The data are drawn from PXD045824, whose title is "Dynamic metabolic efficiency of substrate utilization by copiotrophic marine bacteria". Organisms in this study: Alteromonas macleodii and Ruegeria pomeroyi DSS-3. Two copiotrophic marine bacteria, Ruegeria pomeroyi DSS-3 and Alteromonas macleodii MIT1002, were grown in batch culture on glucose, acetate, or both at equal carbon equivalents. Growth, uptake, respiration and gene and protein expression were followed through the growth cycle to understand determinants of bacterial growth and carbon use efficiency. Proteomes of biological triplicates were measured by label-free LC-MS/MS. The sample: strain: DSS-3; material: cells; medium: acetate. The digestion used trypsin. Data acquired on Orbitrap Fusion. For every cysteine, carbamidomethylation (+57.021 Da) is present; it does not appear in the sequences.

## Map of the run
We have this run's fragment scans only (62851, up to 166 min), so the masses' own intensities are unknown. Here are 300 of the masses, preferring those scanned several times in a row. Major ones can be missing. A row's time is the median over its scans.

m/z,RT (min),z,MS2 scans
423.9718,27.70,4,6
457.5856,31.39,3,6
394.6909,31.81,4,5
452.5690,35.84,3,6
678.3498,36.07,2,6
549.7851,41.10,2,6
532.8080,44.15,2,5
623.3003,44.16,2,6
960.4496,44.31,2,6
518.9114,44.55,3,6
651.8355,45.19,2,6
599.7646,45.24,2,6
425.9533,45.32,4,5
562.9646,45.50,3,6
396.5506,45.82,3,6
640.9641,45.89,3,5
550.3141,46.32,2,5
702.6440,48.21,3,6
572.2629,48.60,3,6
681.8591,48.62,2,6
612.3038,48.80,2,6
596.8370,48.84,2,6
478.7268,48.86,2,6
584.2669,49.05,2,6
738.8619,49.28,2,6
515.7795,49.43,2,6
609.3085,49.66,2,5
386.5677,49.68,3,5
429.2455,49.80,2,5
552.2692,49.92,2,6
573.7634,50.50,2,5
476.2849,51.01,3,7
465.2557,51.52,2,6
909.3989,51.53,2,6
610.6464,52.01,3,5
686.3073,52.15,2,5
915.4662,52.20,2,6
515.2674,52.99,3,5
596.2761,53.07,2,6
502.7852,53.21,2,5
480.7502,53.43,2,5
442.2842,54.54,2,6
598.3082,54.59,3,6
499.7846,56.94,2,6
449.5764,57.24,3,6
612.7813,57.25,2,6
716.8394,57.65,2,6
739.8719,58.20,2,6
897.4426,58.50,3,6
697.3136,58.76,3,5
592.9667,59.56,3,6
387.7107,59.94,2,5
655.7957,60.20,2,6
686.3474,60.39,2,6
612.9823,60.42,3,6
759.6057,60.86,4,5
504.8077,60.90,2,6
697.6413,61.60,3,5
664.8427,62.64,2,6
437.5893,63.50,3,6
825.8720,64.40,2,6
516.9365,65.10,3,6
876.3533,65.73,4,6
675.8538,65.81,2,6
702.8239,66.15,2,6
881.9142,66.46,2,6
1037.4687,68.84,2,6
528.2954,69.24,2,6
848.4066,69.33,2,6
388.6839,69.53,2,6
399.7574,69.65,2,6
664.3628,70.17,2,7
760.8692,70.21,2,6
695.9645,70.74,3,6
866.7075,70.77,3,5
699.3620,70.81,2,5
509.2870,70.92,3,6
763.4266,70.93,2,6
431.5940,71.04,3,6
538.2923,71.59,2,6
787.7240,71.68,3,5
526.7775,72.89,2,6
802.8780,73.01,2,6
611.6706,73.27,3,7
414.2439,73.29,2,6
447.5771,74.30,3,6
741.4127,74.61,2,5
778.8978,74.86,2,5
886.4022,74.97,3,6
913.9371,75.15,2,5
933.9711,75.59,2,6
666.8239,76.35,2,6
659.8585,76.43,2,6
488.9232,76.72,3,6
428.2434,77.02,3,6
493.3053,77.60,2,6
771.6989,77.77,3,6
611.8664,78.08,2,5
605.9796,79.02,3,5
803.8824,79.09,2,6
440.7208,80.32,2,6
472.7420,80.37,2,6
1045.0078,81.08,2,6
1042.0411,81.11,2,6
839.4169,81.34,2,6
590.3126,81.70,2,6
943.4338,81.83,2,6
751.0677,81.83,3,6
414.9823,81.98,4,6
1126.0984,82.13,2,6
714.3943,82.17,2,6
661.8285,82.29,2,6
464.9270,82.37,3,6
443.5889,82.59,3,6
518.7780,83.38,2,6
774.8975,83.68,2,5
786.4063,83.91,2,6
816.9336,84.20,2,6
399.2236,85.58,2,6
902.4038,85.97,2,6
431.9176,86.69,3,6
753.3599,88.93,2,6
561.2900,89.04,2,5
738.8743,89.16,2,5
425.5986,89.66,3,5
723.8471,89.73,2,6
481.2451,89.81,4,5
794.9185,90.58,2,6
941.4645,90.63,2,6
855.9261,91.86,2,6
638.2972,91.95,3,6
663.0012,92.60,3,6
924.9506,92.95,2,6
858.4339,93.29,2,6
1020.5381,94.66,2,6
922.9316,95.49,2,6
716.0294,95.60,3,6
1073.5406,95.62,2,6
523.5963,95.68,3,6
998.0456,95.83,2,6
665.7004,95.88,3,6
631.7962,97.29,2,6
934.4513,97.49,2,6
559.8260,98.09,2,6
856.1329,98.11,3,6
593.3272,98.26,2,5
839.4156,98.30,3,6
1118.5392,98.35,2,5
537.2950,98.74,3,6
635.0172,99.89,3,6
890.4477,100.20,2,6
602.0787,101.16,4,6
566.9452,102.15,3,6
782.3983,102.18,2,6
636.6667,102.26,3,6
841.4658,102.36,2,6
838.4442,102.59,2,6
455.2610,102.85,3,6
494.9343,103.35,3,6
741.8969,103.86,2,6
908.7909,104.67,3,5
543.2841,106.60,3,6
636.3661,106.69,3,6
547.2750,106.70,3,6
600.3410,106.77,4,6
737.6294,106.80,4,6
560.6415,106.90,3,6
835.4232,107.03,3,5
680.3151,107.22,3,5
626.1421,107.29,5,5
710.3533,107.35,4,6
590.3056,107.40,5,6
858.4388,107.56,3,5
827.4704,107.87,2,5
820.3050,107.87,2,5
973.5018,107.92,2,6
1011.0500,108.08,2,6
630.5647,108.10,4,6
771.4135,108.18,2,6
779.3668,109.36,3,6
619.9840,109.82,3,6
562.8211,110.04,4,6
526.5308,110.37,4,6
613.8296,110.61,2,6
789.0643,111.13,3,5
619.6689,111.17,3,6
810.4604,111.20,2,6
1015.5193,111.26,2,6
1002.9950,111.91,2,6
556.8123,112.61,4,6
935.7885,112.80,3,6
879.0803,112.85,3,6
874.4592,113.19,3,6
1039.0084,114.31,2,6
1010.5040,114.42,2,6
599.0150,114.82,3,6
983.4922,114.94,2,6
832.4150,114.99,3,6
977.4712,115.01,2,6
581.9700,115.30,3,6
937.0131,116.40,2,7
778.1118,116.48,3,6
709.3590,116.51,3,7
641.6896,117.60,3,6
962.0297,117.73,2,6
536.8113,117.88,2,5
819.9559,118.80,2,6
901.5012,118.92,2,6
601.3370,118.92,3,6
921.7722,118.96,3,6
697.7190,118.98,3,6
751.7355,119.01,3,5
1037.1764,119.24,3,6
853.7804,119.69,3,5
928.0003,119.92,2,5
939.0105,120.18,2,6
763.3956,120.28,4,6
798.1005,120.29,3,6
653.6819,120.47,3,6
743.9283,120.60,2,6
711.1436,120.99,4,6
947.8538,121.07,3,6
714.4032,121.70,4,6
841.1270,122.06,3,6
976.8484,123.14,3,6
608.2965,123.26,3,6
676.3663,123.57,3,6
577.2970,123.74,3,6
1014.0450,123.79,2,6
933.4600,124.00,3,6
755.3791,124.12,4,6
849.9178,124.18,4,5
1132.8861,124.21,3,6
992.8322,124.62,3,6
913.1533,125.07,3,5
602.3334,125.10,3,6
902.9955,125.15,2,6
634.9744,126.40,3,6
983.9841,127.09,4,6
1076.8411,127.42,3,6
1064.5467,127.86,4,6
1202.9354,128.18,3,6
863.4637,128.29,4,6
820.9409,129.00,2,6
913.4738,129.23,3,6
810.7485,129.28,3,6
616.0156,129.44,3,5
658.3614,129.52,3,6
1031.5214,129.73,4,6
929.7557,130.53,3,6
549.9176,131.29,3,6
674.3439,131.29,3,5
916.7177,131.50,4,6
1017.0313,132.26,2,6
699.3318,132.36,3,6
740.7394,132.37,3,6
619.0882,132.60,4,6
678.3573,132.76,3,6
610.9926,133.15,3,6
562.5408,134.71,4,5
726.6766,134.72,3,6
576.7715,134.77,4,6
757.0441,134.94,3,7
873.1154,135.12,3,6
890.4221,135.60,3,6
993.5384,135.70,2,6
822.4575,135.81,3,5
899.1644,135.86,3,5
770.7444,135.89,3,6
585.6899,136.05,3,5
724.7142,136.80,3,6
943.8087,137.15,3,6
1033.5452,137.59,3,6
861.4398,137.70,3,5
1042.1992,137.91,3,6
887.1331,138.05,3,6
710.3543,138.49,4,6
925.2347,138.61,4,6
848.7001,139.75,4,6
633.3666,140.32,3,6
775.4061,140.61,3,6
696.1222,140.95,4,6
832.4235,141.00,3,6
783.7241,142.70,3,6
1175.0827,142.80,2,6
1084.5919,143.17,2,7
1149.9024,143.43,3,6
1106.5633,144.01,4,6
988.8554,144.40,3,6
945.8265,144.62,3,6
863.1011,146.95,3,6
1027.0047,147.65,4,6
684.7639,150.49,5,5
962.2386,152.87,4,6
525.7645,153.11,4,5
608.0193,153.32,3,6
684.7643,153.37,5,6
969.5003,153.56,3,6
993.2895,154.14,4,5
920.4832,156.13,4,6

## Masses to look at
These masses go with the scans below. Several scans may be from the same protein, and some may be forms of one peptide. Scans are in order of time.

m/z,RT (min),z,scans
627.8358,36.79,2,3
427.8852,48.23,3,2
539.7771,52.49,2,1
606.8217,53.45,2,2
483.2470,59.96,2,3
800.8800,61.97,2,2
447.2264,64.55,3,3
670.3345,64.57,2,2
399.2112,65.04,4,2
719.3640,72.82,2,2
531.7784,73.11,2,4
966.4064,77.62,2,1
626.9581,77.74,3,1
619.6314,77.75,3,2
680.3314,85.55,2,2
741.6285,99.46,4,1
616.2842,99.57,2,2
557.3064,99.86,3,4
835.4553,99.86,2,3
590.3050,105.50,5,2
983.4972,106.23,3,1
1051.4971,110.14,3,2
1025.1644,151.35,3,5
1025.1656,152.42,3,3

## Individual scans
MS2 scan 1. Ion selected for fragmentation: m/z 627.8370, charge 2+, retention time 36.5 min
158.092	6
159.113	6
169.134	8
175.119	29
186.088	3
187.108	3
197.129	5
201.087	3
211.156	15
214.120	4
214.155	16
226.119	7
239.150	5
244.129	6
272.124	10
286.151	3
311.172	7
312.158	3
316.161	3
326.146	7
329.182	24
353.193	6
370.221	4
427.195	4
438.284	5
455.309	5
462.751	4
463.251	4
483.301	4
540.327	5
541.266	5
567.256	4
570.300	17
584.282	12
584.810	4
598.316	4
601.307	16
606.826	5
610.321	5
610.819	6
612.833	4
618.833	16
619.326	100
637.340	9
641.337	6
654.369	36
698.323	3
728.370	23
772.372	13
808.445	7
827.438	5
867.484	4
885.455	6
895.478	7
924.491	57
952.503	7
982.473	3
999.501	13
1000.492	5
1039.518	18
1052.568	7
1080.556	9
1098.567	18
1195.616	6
Assignment: RVNIGNPGSGQR - very strong
Protein: TRAP transporter solute receptor, TAXI family (SPO2187, Q5LRE3)
Labelled peaks: y1-NH3 (158.092), y1 (175.119), GQ internal (186.088), VN internal (214.120), b2-NH3 (239.150), y2-NH3 (286.151), GNPG internal (326.146), b3-NH3 (353.193), b3 (370.221), PGSGQ internal (427.195), a4 (455.309), b4 (483.301), b5 (540.327), y6-NH3 (584.282), y6 (601.307), parent-H2O++ (618.833), parent-NH3++ (619.326), b6-NH3 (637.340), b6 (654.369), y7-NH3 (698.323), y8 (772.372), b8 (808.445), a9 (867.484), y9 (885.455), b9 (895.478), b10 (952.503), y10-NH3 (982.473), y10 (999.501), a11 (1052.568), b11 (1080.556), y11 (1098.567)

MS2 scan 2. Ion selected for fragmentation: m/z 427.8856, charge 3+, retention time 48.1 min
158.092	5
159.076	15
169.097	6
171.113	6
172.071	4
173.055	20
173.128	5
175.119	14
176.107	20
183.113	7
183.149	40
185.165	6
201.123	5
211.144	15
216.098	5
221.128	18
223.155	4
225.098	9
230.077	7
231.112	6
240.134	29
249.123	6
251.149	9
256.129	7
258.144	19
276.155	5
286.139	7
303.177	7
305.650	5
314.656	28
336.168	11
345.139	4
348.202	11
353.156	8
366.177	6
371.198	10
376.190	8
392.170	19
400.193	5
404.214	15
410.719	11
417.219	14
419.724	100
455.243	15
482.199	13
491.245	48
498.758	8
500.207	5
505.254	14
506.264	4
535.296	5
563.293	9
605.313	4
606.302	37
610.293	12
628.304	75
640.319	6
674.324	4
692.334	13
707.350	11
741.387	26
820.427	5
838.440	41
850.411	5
Assignment: DGLSAPLHSGAEK - very strong
Protein: TRAP transporter solute receptor, TAXI family (SPO2187, Q5LRE3)
Labelled peaks: SA internal (159.076), AP internal (169.097), GL internal (171.113), b2 (173.055), LS-CO internal (173.128), LS-H2O internal (183.113), PL-CO internal (183.149), LS internal (201.123), PL internal (211.144), SGA internal (216.098), LH-CO internal (223.155), HS internal (225.098), LH internal (251.149), SAP internal (256.129), a3 (258.144), y2 (276.155), b3 (286.139), y6-H2O++ (305.650), y6++ (314.656), SGAE internal (345.139), PLH internal (348.202), HSGA internal (353.156), y7++ (371.198), y4 (404.214), y8-H2O++ (410.719), y8++ (419.724), y9++ (455.243), y5 (491.245), y10++ (498.758), PLHSGA internal (563.293), y6-H2O (610.293), y6 (628.304), y7 (741.387), y8-H2O (820.427), y8 (838.440)

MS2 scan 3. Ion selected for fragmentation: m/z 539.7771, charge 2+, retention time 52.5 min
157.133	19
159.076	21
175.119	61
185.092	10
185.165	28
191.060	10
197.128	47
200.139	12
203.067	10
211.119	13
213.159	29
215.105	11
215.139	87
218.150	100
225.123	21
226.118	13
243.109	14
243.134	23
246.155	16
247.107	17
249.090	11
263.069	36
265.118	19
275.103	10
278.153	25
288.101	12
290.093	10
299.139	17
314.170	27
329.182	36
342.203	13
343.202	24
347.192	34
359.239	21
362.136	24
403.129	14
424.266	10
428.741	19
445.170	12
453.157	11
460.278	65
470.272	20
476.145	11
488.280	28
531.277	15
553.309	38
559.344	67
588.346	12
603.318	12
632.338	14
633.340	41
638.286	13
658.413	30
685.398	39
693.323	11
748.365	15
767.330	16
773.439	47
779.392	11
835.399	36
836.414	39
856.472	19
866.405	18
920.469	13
Assignment: GTM[Oxidation]DVVLEAK - very strong
Protein: TRAP transporter solute receptor, TAXI family (SPO2187, Q5LRE3)
Labelled peaks: b2 (159.076), y2-H2O (200.139), y2 (218.150), b3-H2O (288.101), DVV internal (314.170), y3-H2O (329.182), VLE internal (342.203), y3 (347.192), M[Oxidation]DV internal (362.136), b4-H2O (403.129), y4 (460.278), y5 (559.344), y6 (658.413), y7 (773.439), y8-CH4SO (856.472), y8 (920.469)

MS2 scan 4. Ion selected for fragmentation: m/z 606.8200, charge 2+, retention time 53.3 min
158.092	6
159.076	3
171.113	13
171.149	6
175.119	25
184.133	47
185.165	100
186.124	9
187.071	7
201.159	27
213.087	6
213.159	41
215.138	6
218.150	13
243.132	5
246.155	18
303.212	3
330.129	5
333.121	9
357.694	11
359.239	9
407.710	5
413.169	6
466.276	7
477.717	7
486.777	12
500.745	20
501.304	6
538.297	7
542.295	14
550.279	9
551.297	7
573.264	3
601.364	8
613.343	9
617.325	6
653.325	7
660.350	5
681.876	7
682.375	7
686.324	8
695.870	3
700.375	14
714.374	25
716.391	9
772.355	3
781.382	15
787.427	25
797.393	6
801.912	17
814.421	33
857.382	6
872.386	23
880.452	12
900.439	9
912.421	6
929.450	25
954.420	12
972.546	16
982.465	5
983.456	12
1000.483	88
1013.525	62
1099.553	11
Assignment: LVADNSFYRK - very strong
Protein: TRAP transporter solute receptor, TAXI family (SPO2187, Q5LRE3)
Labelled peaks: AD-CO internal (159.076), VA internal (171.113), a2 (185.165), AD internal (187.071), b2 (213.159), y2 (303.212), y6++ (407.710), y3 (466.276), y8++ (500.745), y9++ (550.279), y4 (613.343), y5 (700.375), y6-NH3 (797.393), y6 (814.421), y7-NH3 (912.421), y7 (929.450), y8-H2O (982.465), y8-NH3 (983.456), y8 (1000.483), y9 (1099.553)

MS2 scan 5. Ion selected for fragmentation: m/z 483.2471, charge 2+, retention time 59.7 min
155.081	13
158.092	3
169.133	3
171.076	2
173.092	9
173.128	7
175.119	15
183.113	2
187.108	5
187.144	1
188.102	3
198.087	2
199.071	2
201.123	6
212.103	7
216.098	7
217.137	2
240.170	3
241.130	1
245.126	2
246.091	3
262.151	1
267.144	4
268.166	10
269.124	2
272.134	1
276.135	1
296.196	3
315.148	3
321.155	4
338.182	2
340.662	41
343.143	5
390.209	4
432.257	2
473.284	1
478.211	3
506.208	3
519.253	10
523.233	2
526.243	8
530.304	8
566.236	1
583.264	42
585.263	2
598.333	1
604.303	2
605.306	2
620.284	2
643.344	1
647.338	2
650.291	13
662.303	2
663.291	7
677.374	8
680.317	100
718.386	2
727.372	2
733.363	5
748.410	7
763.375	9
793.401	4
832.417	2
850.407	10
Assignment: ATIPGGMYR - very strong
Protein: TRAP transporter solute receptor, TAXI family (SPO2187, Q5LRE3)
Labelled peaks: b2-H2O (155.081), y1-NH3 (158.092), b2 (173.092), y1 (175.119), PGG internal (212.103), GGM internal (246.091), b3-H2O (268.166), y2-NH3 (321.155), y2 (338.182), y6++ (340.662), PGGM internal (343.143), PGGMY internal (506.208), y4 (526.243), y5-NH3 (566.236), y5 (583.264), y6-NH3 (663.291), y6 (680.317), y7 (793.401)

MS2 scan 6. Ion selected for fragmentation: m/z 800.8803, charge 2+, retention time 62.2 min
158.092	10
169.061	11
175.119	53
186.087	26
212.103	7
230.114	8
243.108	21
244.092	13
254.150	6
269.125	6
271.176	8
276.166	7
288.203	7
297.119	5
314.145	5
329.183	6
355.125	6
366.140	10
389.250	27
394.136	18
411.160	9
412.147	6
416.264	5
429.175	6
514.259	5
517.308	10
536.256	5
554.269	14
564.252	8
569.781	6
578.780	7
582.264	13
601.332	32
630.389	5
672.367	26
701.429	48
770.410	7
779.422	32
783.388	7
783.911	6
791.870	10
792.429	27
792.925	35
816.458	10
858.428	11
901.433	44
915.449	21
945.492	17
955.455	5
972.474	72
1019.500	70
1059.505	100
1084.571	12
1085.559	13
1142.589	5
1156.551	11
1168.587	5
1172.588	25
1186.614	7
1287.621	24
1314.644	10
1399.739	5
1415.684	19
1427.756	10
Assignment: GQGADLSGGGEAPDLTR - very strong
Protein: Cytochrome c family protein (SPO1127, Q5LUC7)
Labelled peaks: a2 (158.092), b2-NH3 (169.061), y1 (175.119), b2 (186.087), b3 (243.108), GAD internal (244.092), y2 (276.166), b4-NH3 (297.119), b4 (314.145), y3 (389.250), b5-H2O (411.160), b5-NH3 (412.147), b5 (429.175), y5 (601.332), y6 (672.367), parent-H2O++ (791.870), y8 (858.428), y9 (915.449), y10-NH3 (955.455), y10 (972.474), y11 (1059.505), y12 (1172.588), y13 (1287.621), y15 (1415.684)
Apparently also in the isolation window: LGTTQREDAITQLR [z=2] - y2 (288.203), y3 (416.264), y4 (517.308), y5 (630.389), y6 (701.429), y7 (816.458), b8 (901.433), b10 (1085.559), b13 (1427.756)

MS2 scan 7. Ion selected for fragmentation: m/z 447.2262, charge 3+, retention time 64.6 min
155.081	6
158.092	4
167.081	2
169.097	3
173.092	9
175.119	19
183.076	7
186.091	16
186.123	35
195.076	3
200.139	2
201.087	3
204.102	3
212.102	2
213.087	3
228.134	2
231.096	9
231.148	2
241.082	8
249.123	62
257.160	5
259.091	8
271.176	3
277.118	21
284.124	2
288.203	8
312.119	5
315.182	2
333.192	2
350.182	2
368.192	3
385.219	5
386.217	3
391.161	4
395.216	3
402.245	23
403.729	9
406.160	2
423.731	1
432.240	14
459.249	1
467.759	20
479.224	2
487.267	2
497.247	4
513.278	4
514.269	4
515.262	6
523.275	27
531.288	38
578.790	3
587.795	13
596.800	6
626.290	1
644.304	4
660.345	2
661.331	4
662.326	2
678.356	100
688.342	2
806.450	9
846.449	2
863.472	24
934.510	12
Assignment: FEEAGKFENLR - very strong
Protein: TRAP transporter solute receptor, TAXI family (SPO2187, Q5LRE3)
Labelled peaks: y1-NH3 (158.092), EA-CO internal (173.092), y1 (175.119), EA-H2O internal (183.076), GK internal (186.123), NL-CO internal (200.139), EA internal (201.087), NL internal (228.134), EE-CO internal (231.096), EE-H2O internal (241.082), a2 (249.123), AGK internal (257.160), EE internal (259.091), y2-NH3 (271.176), b2 (277.118), y2 (288.203), GKF internal (333.192), y3-NH3 (385.219), FEN internal (391.161), y6-NH3++ (395.216), y3 (402.245), y6++ (403.729), b3 (406.160), y7-NH3++ (423.731), y7++ (432.240), y8-NH3++ (459.249), y8++ (467.759), y4-H2O (513.278), y9-H2O++ (523.275), y4 (531.288), y10-H2O++ (587.795), y10++ (596.800), b6-H2O (644.304), y5-H2O (660.345), y5-NH3 (661.331), y5 (678.356), y6 (806.450), y7-NH3 (846.449), y7 (863.472), y8 (934.510)

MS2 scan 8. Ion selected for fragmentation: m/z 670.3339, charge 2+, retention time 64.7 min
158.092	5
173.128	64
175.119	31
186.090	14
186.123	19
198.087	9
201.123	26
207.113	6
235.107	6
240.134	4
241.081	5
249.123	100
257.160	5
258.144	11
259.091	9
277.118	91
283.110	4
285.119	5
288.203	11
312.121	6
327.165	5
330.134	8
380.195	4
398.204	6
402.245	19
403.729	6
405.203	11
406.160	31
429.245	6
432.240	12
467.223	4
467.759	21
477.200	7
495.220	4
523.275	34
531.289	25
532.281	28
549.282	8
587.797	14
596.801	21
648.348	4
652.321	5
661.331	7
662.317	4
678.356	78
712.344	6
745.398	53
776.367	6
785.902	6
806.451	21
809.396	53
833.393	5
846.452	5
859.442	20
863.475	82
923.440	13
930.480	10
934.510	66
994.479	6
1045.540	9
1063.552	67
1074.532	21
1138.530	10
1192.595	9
Same neutral mass as scan 7, in a different charge state and at about the same time. The peaks in common include scan 7's y5, y6, y6++, y7, y7++, y8, y8++ and y10++.
Assignment: FEEAGKFENLR - very strong
Protein: TRAP transporter solute receptor, TAXI family (SPO2187, Q5LRE3)
Labelled peaks: y1-NH3 (158.092), y1 (175.119), GK internal (186.123), EE-H2O internal (241.081), a2 (249.123), AGK internal (257.160), EE internal (259.091), b2 (277.118), y2 (288.203), y3 (402.245), y6++ (403.729), b3 (406.160), y7++ (432.240), y8++ (467.759), b4 (477.200), y9-H2O++ (523.275), y4 (531.289), y9++ (532.281), y10-H2O++ (587.797), y10++ (596.801), parent-H2O++ (661.331), b6 (662.317), y5 (678.356), y6 (806.451), y7-NH3 (846.452), y7 (863.475), y8 (934.510), y9-H2O (1045.540), y9 (1063.552), y10 (1192.595)

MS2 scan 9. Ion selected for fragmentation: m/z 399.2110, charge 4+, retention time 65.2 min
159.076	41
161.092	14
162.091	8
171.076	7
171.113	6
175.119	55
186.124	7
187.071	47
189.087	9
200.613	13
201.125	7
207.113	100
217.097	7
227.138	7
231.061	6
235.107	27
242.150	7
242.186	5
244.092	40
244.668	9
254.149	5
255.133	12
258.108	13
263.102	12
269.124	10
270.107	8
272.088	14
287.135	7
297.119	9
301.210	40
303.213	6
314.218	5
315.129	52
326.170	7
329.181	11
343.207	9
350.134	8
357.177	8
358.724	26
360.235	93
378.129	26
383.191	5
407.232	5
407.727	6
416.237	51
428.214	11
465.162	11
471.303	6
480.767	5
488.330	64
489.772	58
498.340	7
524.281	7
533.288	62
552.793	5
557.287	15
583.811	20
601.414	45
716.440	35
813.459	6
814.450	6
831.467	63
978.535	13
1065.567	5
Assignment: ADAGITSFDDLKGKR - very strong
Protein: TRAP transporter solute receptor, TAXI family (SPO2187, Q5LRE3)
Labelled peaks: a2 (159.076), TS-CO internal (161.092), TS-H2O internal (171.076), GI internal (171.113), y1 (175.119), KG internal (186.124), b2 (187.071), TS internal (189.087), SF-CO internal (207.113), SF-H2O internal (217.097), DD internal (231.061), SF internal (235.107), AGI internal (242.150), LK internal (242.186), DAG internal (244.092), y4++ (244.668), b3 (258.108), FD internal (263.102), a4 (287.135), b4-H2O (297.119), y5++ (301.210), y2 (303.213), KGK internal (314.218), b4 (315.129), y3-NH3 (343.207), SFD internal (350.134), DAGI internal (357.177), y6++ (358.724), y3 (360.235), FDD internal (378.129), y7-H2O++ (407.232), y7-NH3++ (407.727), y7++ (416.237), b5 (428.214), SFDD internal (465.162), y4-NH3 (471.303), y8-H2O++ (480.767), y4 (488.330), y8++ (489.772), y9-H2O++ (524.281), y9++ (533.288), y10++ (583.811), y5 (601.414), y6 (716.440), y7-H2O (813.459), y7 (831.467), y8 (978.535), y9 (1065.567)

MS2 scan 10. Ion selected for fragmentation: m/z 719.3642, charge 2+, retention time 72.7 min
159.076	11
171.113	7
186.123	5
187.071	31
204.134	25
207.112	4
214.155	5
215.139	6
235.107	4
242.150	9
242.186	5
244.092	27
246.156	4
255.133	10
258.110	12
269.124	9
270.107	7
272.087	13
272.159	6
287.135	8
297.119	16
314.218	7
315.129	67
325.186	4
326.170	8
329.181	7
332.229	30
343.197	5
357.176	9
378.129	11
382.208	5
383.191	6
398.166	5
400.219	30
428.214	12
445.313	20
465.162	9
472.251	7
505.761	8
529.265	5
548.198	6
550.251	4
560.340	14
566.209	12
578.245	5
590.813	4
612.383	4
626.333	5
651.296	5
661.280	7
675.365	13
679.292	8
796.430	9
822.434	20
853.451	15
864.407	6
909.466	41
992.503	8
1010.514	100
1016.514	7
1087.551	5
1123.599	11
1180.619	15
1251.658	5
Compared with scan 9, this peptide measures about 156.10 Da lighter. Shared peaks include that scan's b2, b3, b4 and b5. Shifted by that mass: that scan's y3 to 204.134 (y2 here), y4 to 332.229 (y3 here), y5 to 445.313 (y4 here), y6 to 560.340 (y5 here), y7 to 675.365 (y6 here).
Assignment: ADAGITSFDDLKGK - very strong
Protein: TRAP transporter solute receptor, TAXI family (SPO2187, Q5LRE3)
Labelled peaks: a2 (159.076), GI internal (171.113), y2-H2O (186.123), b2 (187.071), y2 (204.134), SF-CO internal (207.112), IT internal (215.139), SF internal (235.107), AGI internal (242.150), LK internal (242.186), DAG internal (244.092), b3 (258.110), GIT internal (272.159), a4 (287.135), b4-H2O (297.119), y3-H2O (314.218), b4 (315.129), y3 (332.229), AGIT internal (343.197), DAGI internal (357.176), FDD internal (378.129), a5 (400.219), b5 (428.214), y4 (445.313), SFDD internal (465.162), y9++ (505.761), b6 (529.265), y5 (560.340), y11++ (590.813), y12++ (626.333), y6 (675.365), y7 (822.434), y8 (909.466), y9-H2O (992.503), y9 (1010.514), y10 (1123.599), y11 (1180.619), y12 (1251.658)

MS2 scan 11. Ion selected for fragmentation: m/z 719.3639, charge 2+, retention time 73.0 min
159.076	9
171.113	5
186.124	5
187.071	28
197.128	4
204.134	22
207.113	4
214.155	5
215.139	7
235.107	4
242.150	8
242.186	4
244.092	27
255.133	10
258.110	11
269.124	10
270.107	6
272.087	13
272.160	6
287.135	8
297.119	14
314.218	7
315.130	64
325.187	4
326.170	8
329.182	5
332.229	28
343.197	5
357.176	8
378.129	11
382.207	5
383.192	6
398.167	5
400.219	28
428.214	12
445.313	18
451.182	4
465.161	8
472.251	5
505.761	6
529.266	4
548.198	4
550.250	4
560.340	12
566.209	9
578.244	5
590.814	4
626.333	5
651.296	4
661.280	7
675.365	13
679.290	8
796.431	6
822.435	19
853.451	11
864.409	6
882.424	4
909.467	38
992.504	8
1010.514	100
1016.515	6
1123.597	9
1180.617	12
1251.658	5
The same precursor as scan 10 and at about the same time. The peaks in common include that scan's y8, y9, y9++, y10, y11, y11++, y12 and y12++.
Assignment: ADAGITSFDDLKGK - very strong
Protein: TRAP transporter solute receptor, TAXI family (SPO2187, Q5LRE3)
Labelled peaks: a2 (159.076), GI internal (171.113), y2-H2O (186.124), b2 (187.071), IT-H2O internal (197.128), y2 (204.134), SF-CO internal (207.113), IT internal (215.139), SF internal (235.107), AGI internal (242.150), LK internal (242.186), DAG internal (244.092), b3 (258.110), GIT internal (272.160), a4 (287.135), b4-H2O (297.119), y3-H2O (314.218), b4 (315.130), y3 (332.229), AGIT internal (343.197), DAGI internal (357.176), FDD internal (378.129), a5 (400.219), b5 (428.214), y4 (445.313), TSFD internal (451.182), SFDD internal (465.161), y9++ (505.761), b6 (529.266), y5 (560.340), y11++ (590.814), y12++ (626.333), y6 (675.365), y7 (822.435), y8 (909.467), y9-H2O (992.504), y9 (1010.514), y10 (1123.597), y11 (1180.617), y12 (1251.658)

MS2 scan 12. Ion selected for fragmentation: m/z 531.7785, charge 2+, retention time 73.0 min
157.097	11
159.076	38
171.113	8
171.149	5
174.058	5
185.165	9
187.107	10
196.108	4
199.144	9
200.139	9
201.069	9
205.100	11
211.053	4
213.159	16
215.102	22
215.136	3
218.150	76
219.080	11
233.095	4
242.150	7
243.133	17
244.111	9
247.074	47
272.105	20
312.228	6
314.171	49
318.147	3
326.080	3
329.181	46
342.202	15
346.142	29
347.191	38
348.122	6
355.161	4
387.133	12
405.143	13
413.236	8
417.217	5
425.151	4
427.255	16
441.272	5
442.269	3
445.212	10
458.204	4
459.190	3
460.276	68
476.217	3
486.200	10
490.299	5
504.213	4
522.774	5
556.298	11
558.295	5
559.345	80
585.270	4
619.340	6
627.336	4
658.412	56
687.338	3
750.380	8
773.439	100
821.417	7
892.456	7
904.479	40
Relative to scan 3, the neutral mass is about 16.00 Da lighter. Recurring here: that scan's b2, y2, y3, y4, y5, y6 and y7. Moved by the same mass: scan 3's y8 to 904.479.
Assignment: GTMDVVLEAK - very strong
Protein: TRAP transporter solute receptor, TAXI family (SPO2187, Q5LRE3)
Labelled peaks: b2 (159.076), VV-CO internal (171.149), VL-CO internal (185.165), DV-CO internal (187.107), VV internal (199.144), y2-H2O (200.139), TM-CO internal (205.100), VL internal (213.159), DV internal (215.102), y2 (218.150), MD-CO internal (219.080), TM internal (233.095), LE internal (243.133), MD internal (247.074), b3-H2O (272.105), VVL internal (312.228), DVV internal (314.171), y3-H2O (329.181), VLE internal (342.202), MDV internal (346.142), y3 (347.191), TMD internal (348.122), b4-H2O (387.133), b4 (405.143), VLEA internal (413.236), DVVL internal (427.255), VVLE internal (441.272), y4-H2O (442.269), MDVV internal (445.212), y4 (460.276), a5 (476.217), b5-H2O (486.200), b5 (504.213), parent-H2O++ (522.774), y5 (559.345), b6-H2O (585.270), y6 (658.412), y7 (773.439), y8 (904.479)

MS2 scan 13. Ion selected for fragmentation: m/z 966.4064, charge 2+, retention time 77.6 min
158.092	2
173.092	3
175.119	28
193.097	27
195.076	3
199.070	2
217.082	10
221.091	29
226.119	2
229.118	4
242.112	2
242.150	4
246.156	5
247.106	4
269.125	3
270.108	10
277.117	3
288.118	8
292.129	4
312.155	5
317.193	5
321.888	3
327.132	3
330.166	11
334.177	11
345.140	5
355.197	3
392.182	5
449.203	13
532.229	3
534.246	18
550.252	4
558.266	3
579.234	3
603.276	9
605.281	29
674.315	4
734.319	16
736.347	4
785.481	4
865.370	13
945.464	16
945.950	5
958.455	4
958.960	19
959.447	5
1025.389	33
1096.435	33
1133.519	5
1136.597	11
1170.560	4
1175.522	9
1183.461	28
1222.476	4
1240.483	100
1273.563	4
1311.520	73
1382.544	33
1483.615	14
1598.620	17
Assignment: GYLDTAAGSACMEAGCAAR - very strong
Protein: 4Fe-4S ferredoxin-type domain-containing protein (SPO0524, Q5LW19)
Labelled peaks: y1-NH3 (158.092), TA internal (173.092), y1 (175.119), a2 (193.097), DT-H2O internal (199.070), DT internal (217.082), b2 (221.091), LD internal (229.118), y2 (246.156), DTA-H2O internal (270.108), DTA internal (288.118), LDT-H2O internal (312.155), y3 (317.193), LDT internal (330.166), b3 (334.177), YLD internal (392.182), b4 (449.203), y5 (534.246), b5 (550.252), b6-H2O (603.276), y6 (605.281), b7-H2O (674.315), y7 (734.319), y8 (865.370), y9 (1025.389), y10 (1096.435), y11 (1183.461), y12-H2O (1222.476), y12 (1240.483), y13 (1311.520), y14 (1382.544), y15 (1483.615), y16 (1598.620)

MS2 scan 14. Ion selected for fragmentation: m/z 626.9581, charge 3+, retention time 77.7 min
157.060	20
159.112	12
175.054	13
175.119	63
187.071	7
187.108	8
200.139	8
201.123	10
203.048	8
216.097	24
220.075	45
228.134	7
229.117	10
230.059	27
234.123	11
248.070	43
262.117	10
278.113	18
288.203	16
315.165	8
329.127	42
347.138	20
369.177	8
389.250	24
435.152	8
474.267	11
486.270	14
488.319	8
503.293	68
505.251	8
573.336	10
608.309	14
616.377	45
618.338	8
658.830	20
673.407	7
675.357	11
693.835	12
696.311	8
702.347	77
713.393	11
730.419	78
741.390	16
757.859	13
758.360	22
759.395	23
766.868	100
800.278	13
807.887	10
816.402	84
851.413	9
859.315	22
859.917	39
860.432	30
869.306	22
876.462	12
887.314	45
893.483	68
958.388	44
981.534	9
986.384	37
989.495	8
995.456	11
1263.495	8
Assignment: none found

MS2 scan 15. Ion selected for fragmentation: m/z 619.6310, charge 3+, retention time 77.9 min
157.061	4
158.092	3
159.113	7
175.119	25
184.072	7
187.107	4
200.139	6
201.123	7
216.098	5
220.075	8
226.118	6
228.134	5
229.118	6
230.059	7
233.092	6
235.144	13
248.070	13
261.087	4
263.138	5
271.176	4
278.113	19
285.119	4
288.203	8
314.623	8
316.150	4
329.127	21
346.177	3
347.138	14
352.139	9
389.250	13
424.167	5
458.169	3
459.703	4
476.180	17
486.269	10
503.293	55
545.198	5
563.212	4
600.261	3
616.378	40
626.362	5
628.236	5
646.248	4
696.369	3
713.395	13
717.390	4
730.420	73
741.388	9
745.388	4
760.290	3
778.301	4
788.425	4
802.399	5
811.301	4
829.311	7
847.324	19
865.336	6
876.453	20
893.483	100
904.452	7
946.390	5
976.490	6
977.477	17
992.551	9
Assignment: CSVESTGGSVYNINTIR - very strong
Protein: TRAP transporter solute receptor, TAXI family (SPO2187, Q5LRE3)
Labelled peaks: y1-NH3 (158.092), SV-CO internal (159.113), y1 (175.119), SV internal (187.107), NI-CO internal (200.139), VE-CO internal (201.123), NT internal (216.098), a2 (220.075), NI internal (228.134), VE internal (229.118), b2-H2O (230.059), VY-CO internal (235.144), b2 (248.070), VY internal (263.138), y2-NH3 (271.176), YN internal (278.113), y2 (288.203), SVE internal (316.150), b3-H2O (329.127), b3 (347.138), y3 (389.250), b4-H2O (458.169), b4 (476.180), y4-NH3 (486.269), y4 (503.293), b5-H2O (545.198), b5 (563.212), y5 (616.378), b6-H2O (646.248), y6-NH3 (713.395), y6 (730.420), b8-H2O (760.290), b8 (778.301), b9-H2O (847.324), b9 (865.336), y7-NH3 (876.453), y7 (893.483), b10-H2O (946.390), y8 (992.551)

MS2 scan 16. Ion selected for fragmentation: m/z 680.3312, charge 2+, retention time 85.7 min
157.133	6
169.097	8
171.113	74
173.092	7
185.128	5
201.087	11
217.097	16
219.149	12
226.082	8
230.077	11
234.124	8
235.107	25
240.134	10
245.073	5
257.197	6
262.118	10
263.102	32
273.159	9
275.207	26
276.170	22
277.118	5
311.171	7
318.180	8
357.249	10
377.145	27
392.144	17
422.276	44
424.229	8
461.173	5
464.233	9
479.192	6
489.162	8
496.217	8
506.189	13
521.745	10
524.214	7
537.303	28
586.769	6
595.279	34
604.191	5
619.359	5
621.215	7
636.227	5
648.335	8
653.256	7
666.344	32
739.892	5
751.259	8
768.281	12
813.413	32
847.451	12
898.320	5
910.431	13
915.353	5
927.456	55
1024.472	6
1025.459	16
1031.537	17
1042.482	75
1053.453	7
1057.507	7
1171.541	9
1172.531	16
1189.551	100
Assignment: AVFDNFEDFKK - very strong
Protein: TRAP transporter solute receptor, TAXI family (SPO2187, Q5LRE3)
Labelled peaks: b2 (171.113), DN internal (230.077), NF-CO internal (234.124), FD-CO internal (235.107), y2-H2O (257.197), NF internal (262.118), FD internal (263.102), y2 (275.207), FK internal (276.170), FE internal (277.118), b3 (318.180), FDN internal (377.145), FED internal (392.144), y3 (422.276), y7++ (464.233), DNFE internal (506.189), y8++ (521.745), FDNF internal (524.214), y4 (537.303), y9-NH3++ (586.769), y9++ (595.279), y5-H2O (648.335), y5 (666.344), y6 (813.413), y7-NH3 (910.431), y7 (927.456), y8-H2O (1024.472), y8-NH3 (1025.459), y8 (1042.482), y9-H2O (1171.541), y9-NH3 (1172.531), y9 (1189.551)

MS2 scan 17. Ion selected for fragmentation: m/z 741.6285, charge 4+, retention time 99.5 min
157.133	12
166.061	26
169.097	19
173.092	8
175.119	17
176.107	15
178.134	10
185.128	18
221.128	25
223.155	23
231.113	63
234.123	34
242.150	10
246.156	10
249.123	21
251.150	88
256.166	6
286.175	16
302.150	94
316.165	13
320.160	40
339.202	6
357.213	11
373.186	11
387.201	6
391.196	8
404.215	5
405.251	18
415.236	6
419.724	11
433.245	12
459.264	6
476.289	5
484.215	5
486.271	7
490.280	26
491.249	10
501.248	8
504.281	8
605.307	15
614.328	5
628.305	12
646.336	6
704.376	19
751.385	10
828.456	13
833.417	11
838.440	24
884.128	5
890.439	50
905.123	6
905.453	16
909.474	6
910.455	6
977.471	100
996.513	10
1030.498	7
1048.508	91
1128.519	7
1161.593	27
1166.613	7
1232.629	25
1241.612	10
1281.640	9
Relative to scan 2, this peptide measures about 1681.85 Da heavier. Recurring here: that scan's y4, y5, y6, y8 and y8++.
Assignment: LHPAFANLTEAEM[Oxidation]IKDGLSAPLHSGAEK - strong
Protein: TRAP transporter solute receptor, TAXI family (SPO2187, Q5LRE3)
Labelled peaks: a2 (223.155), b2 (251.150), PAF internal (316.165), IKD internal (357.213), PAFA internal (387.201), y4 (404.215), y8++ (419.724), y5 (491.249), PAFAN internal (501.248), PAFANL internal (614.328), y6 (628.305), b7 (751.385), b15-NH3++ (833.417), y8 (838.440), b16-H2O++ (890.439), y26+++ (905.123), y26+++ isotope (905.453), y9 (909.474), y10 (996.513), y12 (1166.613), y13 (1281.640)
Apparently also in the isolation window: FTALASGEVDMLAR [z=2] - y1 (175.119), y2 (246.156), b2 (249.123), b3 (320.160), b4 (433.245), y4 (490.280), b5 (504.281), y5 (605.307), y6 (704.376), y9 (977.471), y10 (1048.508), y11 (1161.593), y12 (1232.629)

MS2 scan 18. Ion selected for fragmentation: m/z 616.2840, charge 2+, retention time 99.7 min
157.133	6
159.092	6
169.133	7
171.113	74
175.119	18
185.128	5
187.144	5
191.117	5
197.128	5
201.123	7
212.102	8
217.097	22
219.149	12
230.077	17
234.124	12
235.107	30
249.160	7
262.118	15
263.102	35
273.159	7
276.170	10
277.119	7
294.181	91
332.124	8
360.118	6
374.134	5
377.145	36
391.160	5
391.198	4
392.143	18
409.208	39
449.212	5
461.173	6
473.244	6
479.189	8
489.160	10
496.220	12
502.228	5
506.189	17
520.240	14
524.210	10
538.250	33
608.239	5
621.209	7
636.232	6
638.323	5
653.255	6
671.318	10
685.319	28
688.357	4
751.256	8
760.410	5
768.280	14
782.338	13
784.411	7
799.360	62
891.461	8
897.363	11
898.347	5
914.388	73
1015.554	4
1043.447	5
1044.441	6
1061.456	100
Relative to scan 16, this peptide measures about 128.09 Da lighter. Recurring here: that scan's b2. Shifted by that mass: that scan's y3 to 294.181 (y2 here), y4 to 409.208 (y3 here), y5 to 538.250 (y4 here), y6 to 685.319 (y5 here), y7 to 799.360 (y6 here).
Assignment: AVFDNFEDFK - very strong
Protein: TRAP transporter solute receptor, TAXI family (SPO2187, Q5LRE3)
Labelled peaks: b2 (171.113), DN internal (230.077), NF-CO internal (234.124), FD-CO internal (235.107), NF internal (262.118), FD internal (263.102), y2-H2O (276.170), FE internal (277.119), y2 (294.181), FED-H2O internal (374.134), FDN internal (377.145), NFE internal (391.160), y3-H2O (391.198), FED internal (392.143), y3 (409.208), DNFE internal (506.189), y4-H2O (520.240), FDNF internal (524.210), y4 (538.250), y5 (685.319), y6-NH3 (782.338), y6 (799.360), y7-NH3 (897.363), y7 (914.388), y8-H2O (1043.447), y8-H2O isotope (1044.441), y8 (1061.456)

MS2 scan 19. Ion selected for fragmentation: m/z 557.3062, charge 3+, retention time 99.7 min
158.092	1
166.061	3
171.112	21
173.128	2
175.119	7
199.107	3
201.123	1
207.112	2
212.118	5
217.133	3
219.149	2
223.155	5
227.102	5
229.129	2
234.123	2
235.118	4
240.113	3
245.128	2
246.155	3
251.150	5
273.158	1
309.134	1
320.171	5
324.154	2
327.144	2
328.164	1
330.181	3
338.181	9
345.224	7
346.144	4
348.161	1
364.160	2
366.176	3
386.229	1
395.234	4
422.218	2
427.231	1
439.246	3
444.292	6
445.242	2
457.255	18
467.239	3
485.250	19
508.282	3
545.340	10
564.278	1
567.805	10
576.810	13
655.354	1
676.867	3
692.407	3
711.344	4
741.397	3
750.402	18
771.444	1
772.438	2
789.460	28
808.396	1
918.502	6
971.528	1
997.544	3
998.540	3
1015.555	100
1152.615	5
Assignment: AVFSIHPEPFTVVAR - very strong
Protein: TRAP transporter solute receptor, TAXI family (SPO2187, Q5LRE3)
Labelled peaks: y1-NH3 (158.092), b2 (171.112), SI-CO internal (173.128), y1 (175.119), PE-CO internal (199.107), SI internal (201.123), PF-CO internal (217.133), IH-CO internal (223.155), PE internal (227.102), y2-NH3 (229.129), HP internal (235.118), PF internal (245.128), y2 (246.155), IH internal (251.150), SIH-H2O internal (320.171), PEP internal (324.154), SIH internal (338.181), y3 (345.224), HPE internal (364.160), y7-H2O++ (386.229), y7++ (395.234), y4 (444.292), PFTV internal (445.242), FSIH internal (485.250), y9++ (508.282), y5 (545.340), y10-H2O++ (567.805), y10++ (576.810), b6 (655.354), y12++ (676.867), y6 (692.407), y13-H2O++ (741.397), y13++ (750.402), y7-H2O (771.444), y7-NH3 (772.438), y7 (789.460), y8 (918.502), y9-H2O (997.544), y9-H2O isotope (998.540), y9 (1015.555), y10 (1152.615)

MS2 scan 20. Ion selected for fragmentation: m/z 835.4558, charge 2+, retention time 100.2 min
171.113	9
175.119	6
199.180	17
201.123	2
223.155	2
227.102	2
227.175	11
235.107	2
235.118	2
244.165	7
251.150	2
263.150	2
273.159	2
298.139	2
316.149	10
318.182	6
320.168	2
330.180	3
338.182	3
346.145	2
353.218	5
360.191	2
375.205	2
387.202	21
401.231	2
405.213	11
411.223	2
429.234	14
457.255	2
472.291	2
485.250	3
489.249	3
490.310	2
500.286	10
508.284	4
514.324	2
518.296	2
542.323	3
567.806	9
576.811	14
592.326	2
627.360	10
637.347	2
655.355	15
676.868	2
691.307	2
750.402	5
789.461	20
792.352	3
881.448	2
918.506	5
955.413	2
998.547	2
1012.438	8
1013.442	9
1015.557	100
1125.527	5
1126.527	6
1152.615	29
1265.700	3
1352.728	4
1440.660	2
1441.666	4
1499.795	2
The same neutral mass as scan 19, at another charge and at about the same time. Recurring here: that scan's y7, y8, y9, y9++, y10, y10++, y12++ and y13++.
Assignment: AVFSIHPEPFTVVAR - very strong
Protein: TRAP transporter solute receptor, TAXI family (SPO2187, Q5LRE3)
Labelled peaks: b2 (171.113), y1 (175.119), SI internal (201.123), IH-CO internal (223.155), PE internal (227.102), FS internal (235.107), HP internal (235.118), IH internal (251.150), b3 (318.182), SIH internal (338.182), b4-H2O (387.202), b4 (405.213), FSIH internal (485.250), b5-H2O (500.286), y9++ (508.284), b5 (518.296), y10-H2O++ (567.806), y10++ (576.811), a6 (627.360), b6-H2O (637.347), b6 (655.355), y12++ (676.868), y13++ (750.402), y7 (789.461), b8 (881.448), y8 (918.506), y9 (1015.557), y10 (1152.615), y11 (1265.700), y12 (1352.728), y13 (1499.795)
Apparently also in the isolation window: IISDIIGYTSDNMPK [z=2] - b2 (227.175), y2 (244.165), y3 (375.205), b4 (429.234), y4 (489.249), y6 (691.307), y7 (792.352), y8 (955.413), y9 (1012.438), y10 (1125.527), y13 (1440.660)

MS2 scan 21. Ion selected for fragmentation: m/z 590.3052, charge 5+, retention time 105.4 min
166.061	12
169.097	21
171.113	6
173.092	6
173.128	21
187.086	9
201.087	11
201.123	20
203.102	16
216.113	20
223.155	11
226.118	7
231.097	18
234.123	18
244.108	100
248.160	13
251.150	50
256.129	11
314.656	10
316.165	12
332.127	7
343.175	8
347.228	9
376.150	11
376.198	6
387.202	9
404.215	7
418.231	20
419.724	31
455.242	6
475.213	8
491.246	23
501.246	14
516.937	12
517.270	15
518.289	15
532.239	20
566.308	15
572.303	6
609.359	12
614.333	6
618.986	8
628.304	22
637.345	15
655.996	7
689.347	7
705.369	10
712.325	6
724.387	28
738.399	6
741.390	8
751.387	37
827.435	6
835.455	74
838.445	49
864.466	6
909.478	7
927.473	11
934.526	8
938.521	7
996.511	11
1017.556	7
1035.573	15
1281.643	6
Against scan 17, the neutral mass is about 16.00 Da lighter. The peaks in common include scan 17's y4, y5, y6, y8, y8++, y9, y10 and y13.
Assignment: LHPAFANLTEAEMIKDGLSAPLHSGAEK - very strong
Protein: TRAP transporter solute receptor, TAXI family (SPO2187, Q5LRE3)
Labelled peaks: a2 (223.155), b2 (251.150), SAP internal (256.129), y6++ (314.656), PAF internal (316.165), AEM internal (332.127), b7++ (376.198), PAFA internal (387.202), y4 (404.215), y8++ (419.724), y9++ (455.242), y5 (491.246), PAFAN internal (501.246), b5 (566.308), PAFANL internal (614.333), y6 (628.304), b6 (637.345), y14++ (705.369), y7 (741.390), b7 (751.387), y16++ (827.435), y8 (838.445), b8 (864.466), y9 (909.478), y18++ (927.473), y10 (996.511), y13 (1281.643)
Apparently also in the isolation window: VTPASFEPTIDYVVTK [z=3] - b2 (201.123), y2 (248.160), y3 (347.228), y5 (609.359), y6 (724.387), y8 (938.521), y9 (1035.573)

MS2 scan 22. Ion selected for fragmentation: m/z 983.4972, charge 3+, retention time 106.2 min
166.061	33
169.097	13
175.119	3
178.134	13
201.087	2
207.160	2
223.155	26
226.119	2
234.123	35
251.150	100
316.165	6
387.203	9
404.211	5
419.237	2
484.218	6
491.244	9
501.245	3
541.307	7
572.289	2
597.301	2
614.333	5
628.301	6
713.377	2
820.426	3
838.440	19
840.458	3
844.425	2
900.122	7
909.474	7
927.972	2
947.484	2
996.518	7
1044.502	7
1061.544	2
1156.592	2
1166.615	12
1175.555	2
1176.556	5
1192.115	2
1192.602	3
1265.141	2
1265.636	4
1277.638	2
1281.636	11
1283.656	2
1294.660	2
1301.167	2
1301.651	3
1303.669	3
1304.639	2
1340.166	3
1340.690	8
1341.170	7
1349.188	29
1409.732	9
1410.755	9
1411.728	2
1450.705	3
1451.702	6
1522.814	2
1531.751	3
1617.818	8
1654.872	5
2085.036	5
Assignment: LHPAFANLTEAEMIKDGLSAPLHSGAEK via the M+1 peak - very weak; else LHPAFAN[Deamidated]LTEAEMIKDGLSAPLHSGAEK - very weak
Deamidation and a 13C precursor both add about 1 Da.
Protein: TRAP transporter solute receptor, TAXI family (SPO2187, Q5LRE3), if the peptide is right
Labelled peaks (best match): PA internal (169.097), EA internal (201.087), a2 (223.155), b2 (251.150), PAF internal (316.165), PAFA internal (387.203), y4 (404.211), b4 (419.237), y5 (491.244), PAFAN internal (501.245), y6 (628.301), y8-H2O (820.426), y8 (838.440), y9 (909.474), y10 (996.518), y12 (1166.615), y24++ (1265.141), y24++ isotope (1265.636), y13 (1281.636), b12 (1294.660), b25++ (1301.167), y26-H2O++ (1340.166), y26++ (1349.188), y14 (1409.732), y15 (1522.814)

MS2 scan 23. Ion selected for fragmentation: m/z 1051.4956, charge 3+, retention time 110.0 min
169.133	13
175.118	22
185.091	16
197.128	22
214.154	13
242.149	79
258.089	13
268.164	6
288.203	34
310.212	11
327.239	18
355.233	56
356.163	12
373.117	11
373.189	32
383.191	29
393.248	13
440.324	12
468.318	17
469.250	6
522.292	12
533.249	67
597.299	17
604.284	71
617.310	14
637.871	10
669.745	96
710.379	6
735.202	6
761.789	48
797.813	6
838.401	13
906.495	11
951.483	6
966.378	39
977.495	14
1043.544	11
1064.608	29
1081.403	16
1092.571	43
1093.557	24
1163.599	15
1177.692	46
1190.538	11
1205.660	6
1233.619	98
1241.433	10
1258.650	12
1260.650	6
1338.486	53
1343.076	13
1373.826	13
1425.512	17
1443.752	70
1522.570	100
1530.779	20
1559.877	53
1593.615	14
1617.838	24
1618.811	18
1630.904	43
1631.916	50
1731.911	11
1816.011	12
Assignment: GALLLPDRIDLPVADAPSPCDSCDAPCTR - very strong
Protein: 4Fe-4S ferredoxin-type domain-containing protein (SPO0524, Q5LW19)
Labelled peaks: PV-CO internal (169.133), y1 (175.118), PS internal (185.091), PV internal (197.128), a3 (214.154), b3 (242.149), PC internal (258.089), PVA internal (268.164), LPV internal (310.212), a4 (327.239), b4 (355.233), PCD internal (373.117), PVAD internal (383.191), a5 (440.324), b5 (468.318), y4 (533.249), PDRID internal (597.299), y5 (604.284), b12++ (637.871), y11++ (669.745), PDRIDL internal (710.379), PCDSCD internal (735.202), y13++ (761.789), y8 (966.378), b10 (1064.608), y9 (1081.403), b11 (1177.692), y10 (1241.433), y11 (1338.486), y24++ (1343.076), y12 (1425.512), y13 (1522.570), b15 (1559.877), y14 (1593.615), b16 (1630.904), b16 isotope (1631.916)
Apparently also in the isolation window: QLMLSSPIPGQIGQSYDLR [z=2] - y2 (288.203), b3 (373.189), y7 (838.401), y8 (951.483), y11 (1233.619), y13 (1443.752), y14 (1530.779)

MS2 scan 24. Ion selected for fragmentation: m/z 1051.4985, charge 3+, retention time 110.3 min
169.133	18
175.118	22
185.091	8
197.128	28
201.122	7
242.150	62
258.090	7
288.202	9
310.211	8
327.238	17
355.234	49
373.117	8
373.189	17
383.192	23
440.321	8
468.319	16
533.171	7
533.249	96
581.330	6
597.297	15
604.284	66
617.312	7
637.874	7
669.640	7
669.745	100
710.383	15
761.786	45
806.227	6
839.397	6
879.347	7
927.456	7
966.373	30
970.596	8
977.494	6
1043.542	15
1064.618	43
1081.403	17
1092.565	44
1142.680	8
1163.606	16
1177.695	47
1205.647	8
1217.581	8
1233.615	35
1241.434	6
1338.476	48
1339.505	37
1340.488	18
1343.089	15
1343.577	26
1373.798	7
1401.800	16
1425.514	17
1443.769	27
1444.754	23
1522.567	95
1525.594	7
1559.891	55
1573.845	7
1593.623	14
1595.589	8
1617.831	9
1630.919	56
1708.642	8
Same precursor as scan 23 and at about the same time. The peaks in common include that scan's y10, y11, y11++, y12, y13, y13++, y14 and y24++.
Assignment: GALLLPDRIDLPVADAPSPCDSCDAPCTR - very strong
Protein: 4Fe-4S ferredoxin-type domain-containing protein (SPO0524, Q5LW19)
Labelled peaks: PV-CO internal (169.133), y1 (175.118), PS internal (185.091), PV internal (197.128), b3 (242.150), PC internal (258.090), LPV internal (310.211), a4 (327.238), b4 (355.234), PCD internal (373.117), PVAD internal (383.192), a5 (440.321), b5 (468.319), y4 (533.249), PDRID internal (597.297), y5 (604.284), b12++ (637.874), y11++ (669.745), PDRIDL internal (710.383), y13++ (761.786), y7 (879.347), y8 (966.373), b10 (1064.618), y9 (1081.403), b11 (1177.695), b23++ (1217.581), y10 (1241.434), y11 (1338.476), y24++ (1343.089), b13 (1373.798), y12 (1425.514), y13 (1522.567), b15 (1559.891), y14 (1593.623), b16 (1630.919), y15 (1708.642)

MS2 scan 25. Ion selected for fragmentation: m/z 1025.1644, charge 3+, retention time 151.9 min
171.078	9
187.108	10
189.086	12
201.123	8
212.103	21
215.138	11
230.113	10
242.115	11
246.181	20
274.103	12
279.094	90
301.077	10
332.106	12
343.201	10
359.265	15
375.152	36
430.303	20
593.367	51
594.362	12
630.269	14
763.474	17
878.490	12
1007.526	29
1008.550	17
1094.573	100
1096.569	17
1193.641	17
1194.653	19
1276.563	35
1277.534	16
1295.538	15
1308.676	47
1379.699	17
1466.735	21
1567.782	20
Assignment: GNDGDTTTFGVGATLVTSADVSEDAVYALVK - strong
Protein: TRAP transporter solute receptor, TAXI family (SPO2187, Q5LRE3)
Labelled peaks: TS-H2O internal (171.078), VS internal (187.108), TS internal (189.086), VT internal (201.123), GAT-H2O internal (212.103), TL internal (215.138), GAT internal (230.113), y2 (246.181), GDT internal (274.103), GATL internal (343.201), y3 (359.265), GDTT internal (375.152), y4 (430.303), y5 (593.367), y7 (763.474), y8 (878.490), y10 (1094.573), y11 (1193.641), y11 isotope (1194.653), b14-NH3 (1277.534), y12 (1308.676), y13 (1379.699), y14 (1466.735), y15 (1567.782)

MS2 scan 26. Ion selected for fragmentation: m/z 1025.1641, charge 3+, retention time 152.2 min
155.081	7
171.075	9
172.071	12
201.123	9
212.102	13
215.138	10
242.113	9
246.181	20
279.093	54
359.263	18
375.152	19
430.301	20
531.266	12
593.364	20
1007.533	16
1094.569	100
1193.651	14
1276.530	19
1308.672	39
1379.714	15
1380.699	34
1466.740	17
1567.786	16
Same precursor as scan 25 and at about the same time. The peaks in common include scan 25's y4, y5, y10, y11, y12, y13, y14 and y15.
Assignment: GNDGDTTTFGVGATLVTSADVSEDAVYALVK - strong
Protein: TRAP transporter solute receptor, TAXI family (SPO2187, Q5LRE3)
Labelled peaks: b2 (172.071), VT internal (201.123), TL internal (215.138), y2 (246.181), y3 (359.263), GDTT internal (375.152), y4 (430.301), y5 (593.364), y9 (1007.533), y10 (1094.569), y11 (1193.651), b14-H2O (1276.530), y12 (1308.672), y13 (1379.714), y14 (1466.740), y15 (1567.786)

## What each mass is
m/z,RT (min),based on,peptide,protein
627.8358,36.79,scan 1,RVNIGNPGSGQR,"TRAP transporter solute receptor, TAXI family (Q5LRE3)"
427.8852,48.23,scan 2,DGLSAPLHSGAEK,"TRAP transporter solute receptor, TAXI family (Q5LRE3)"
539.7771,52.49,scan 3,GTM[Oxidation]DVVLEAK,"TRAP transporter solute receptor, TAXI family (Q5LRE3)"
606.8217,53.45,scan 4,LVADNSFYRK,"TRAP transporter solute receptor, TAXI family (Q5LRE3)"
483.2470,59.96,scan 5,ATIPGGMYR,"TRAP transporter solute receptor, TAXI family (Q5LRE3)"
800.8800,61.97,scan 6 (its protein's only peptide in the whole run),GQGADLSGGGEAPDLTR,Cytochrome c family protein (Q5LUC7) (rests on one peptide)
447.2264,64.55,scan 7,FEEAGKFENLR,"TRAP transporter solute receptor, TAXI family (Q5LRE3)"
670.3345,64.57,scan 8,FEEAGKFENLR,"TRAP transporter solute receptor, TAXI family (Q5LRE3)"
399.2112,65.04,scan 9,ADAGITSFDDLKGKR,"TRAP transporter solute receptor, TAXI family (Q5LRE3)"
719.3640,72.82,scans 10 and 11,ADAGITSFDDLKGK,"TRAP transporter solute receptor, TAXI family (Q5LRE3)"
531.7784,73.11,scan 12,GTMDVVLEAK,"TRAP transporter solute receptor, TAXI family (Q5LRE3)"
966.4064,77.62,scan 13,GYLDTAAGSACMEAGCAAR,4Fe-4S ferredoxin-type domain-containing protein (Q5LW19)
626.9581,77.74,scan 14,no label,-
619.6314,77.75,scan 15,CSVESTGGSVYNINTIR,"TRAP transporter solute receptor, TAXI family (Q5LRE3)"
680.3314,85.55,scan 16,AVFDNFEDFKK,"TRAP transporter solute receptor, TAXI family (Q5LRE3)"
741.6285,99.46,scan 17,LHPAFANLTEAEM[Oxidation]IKDGLSAPLHSGAEK,"TRAP transporter solute receptor, TAXI family (Q5LRE3)"
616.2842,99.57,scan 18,AVFDNFEDFK,"TRAP transporter solute receptor, TAXI family (Q5LRE3)"
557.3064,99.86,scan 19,AVFSIHPEPFTVVAR,"TRAP transporter solute receptor, TAXI family (Q5LRE3)"
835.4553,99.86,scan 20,AVFSIHPEPFTVVAR,"TRAP transporter solute receptor, TAXI family (Q5LRE3)"
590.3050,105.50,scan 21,LHPAFANLTEAEMIKDGLSAPLHSGAEK,"TRAP transporter solute receptor, TAXI family (Q5LRE3)"
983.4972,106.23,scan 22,LHPAFANLTEAEMIKDGLSAPLHSGAEK via the M+1 peak (only a guess),"TRAP transporter solute receptor, TAXI family (Q5LRE3), if the peptide is right"
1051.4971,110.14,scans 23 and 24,GALLLPDRIDLPVADAPSPCDSCDAPCTR,4Fe-4S ferredoxin-type domain-containing protein (Q5LW19)
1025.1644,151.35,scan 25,GNDGDTTTFGVGATLVTSADVSEDAVYALVK,"TRAP transporter solute receptor, TAXI family (Q5LRE3)"
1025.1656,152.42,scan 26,GNDGDTTTFGVGATLVTSADVSEDAVYALVK,"TRAP transporter solute receptor, TAXI family (Q5LRE3)"

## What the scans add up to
- Scans 1, 2, 3, 4, 5, 7, 8, 9, 10, 11, 12, 15, 16, 17, 18, 19, 20, 21, 25 and 26: 14 peptides of TRAP transporter solute receptor, TAXI family (SPO2187, Q5LRE3). These scans cover residues 72-88, 112-173 and 236-324 of its 333 residues. Scan 22 may belong here too.
- Scans 13, 23 and 24: 2 peptides of 4Fe-4S ferredoxin-type domain-containing protein (SPO0524, Q5LW19). These scans cover residues 119-147 and 167-185 of its 211 residues.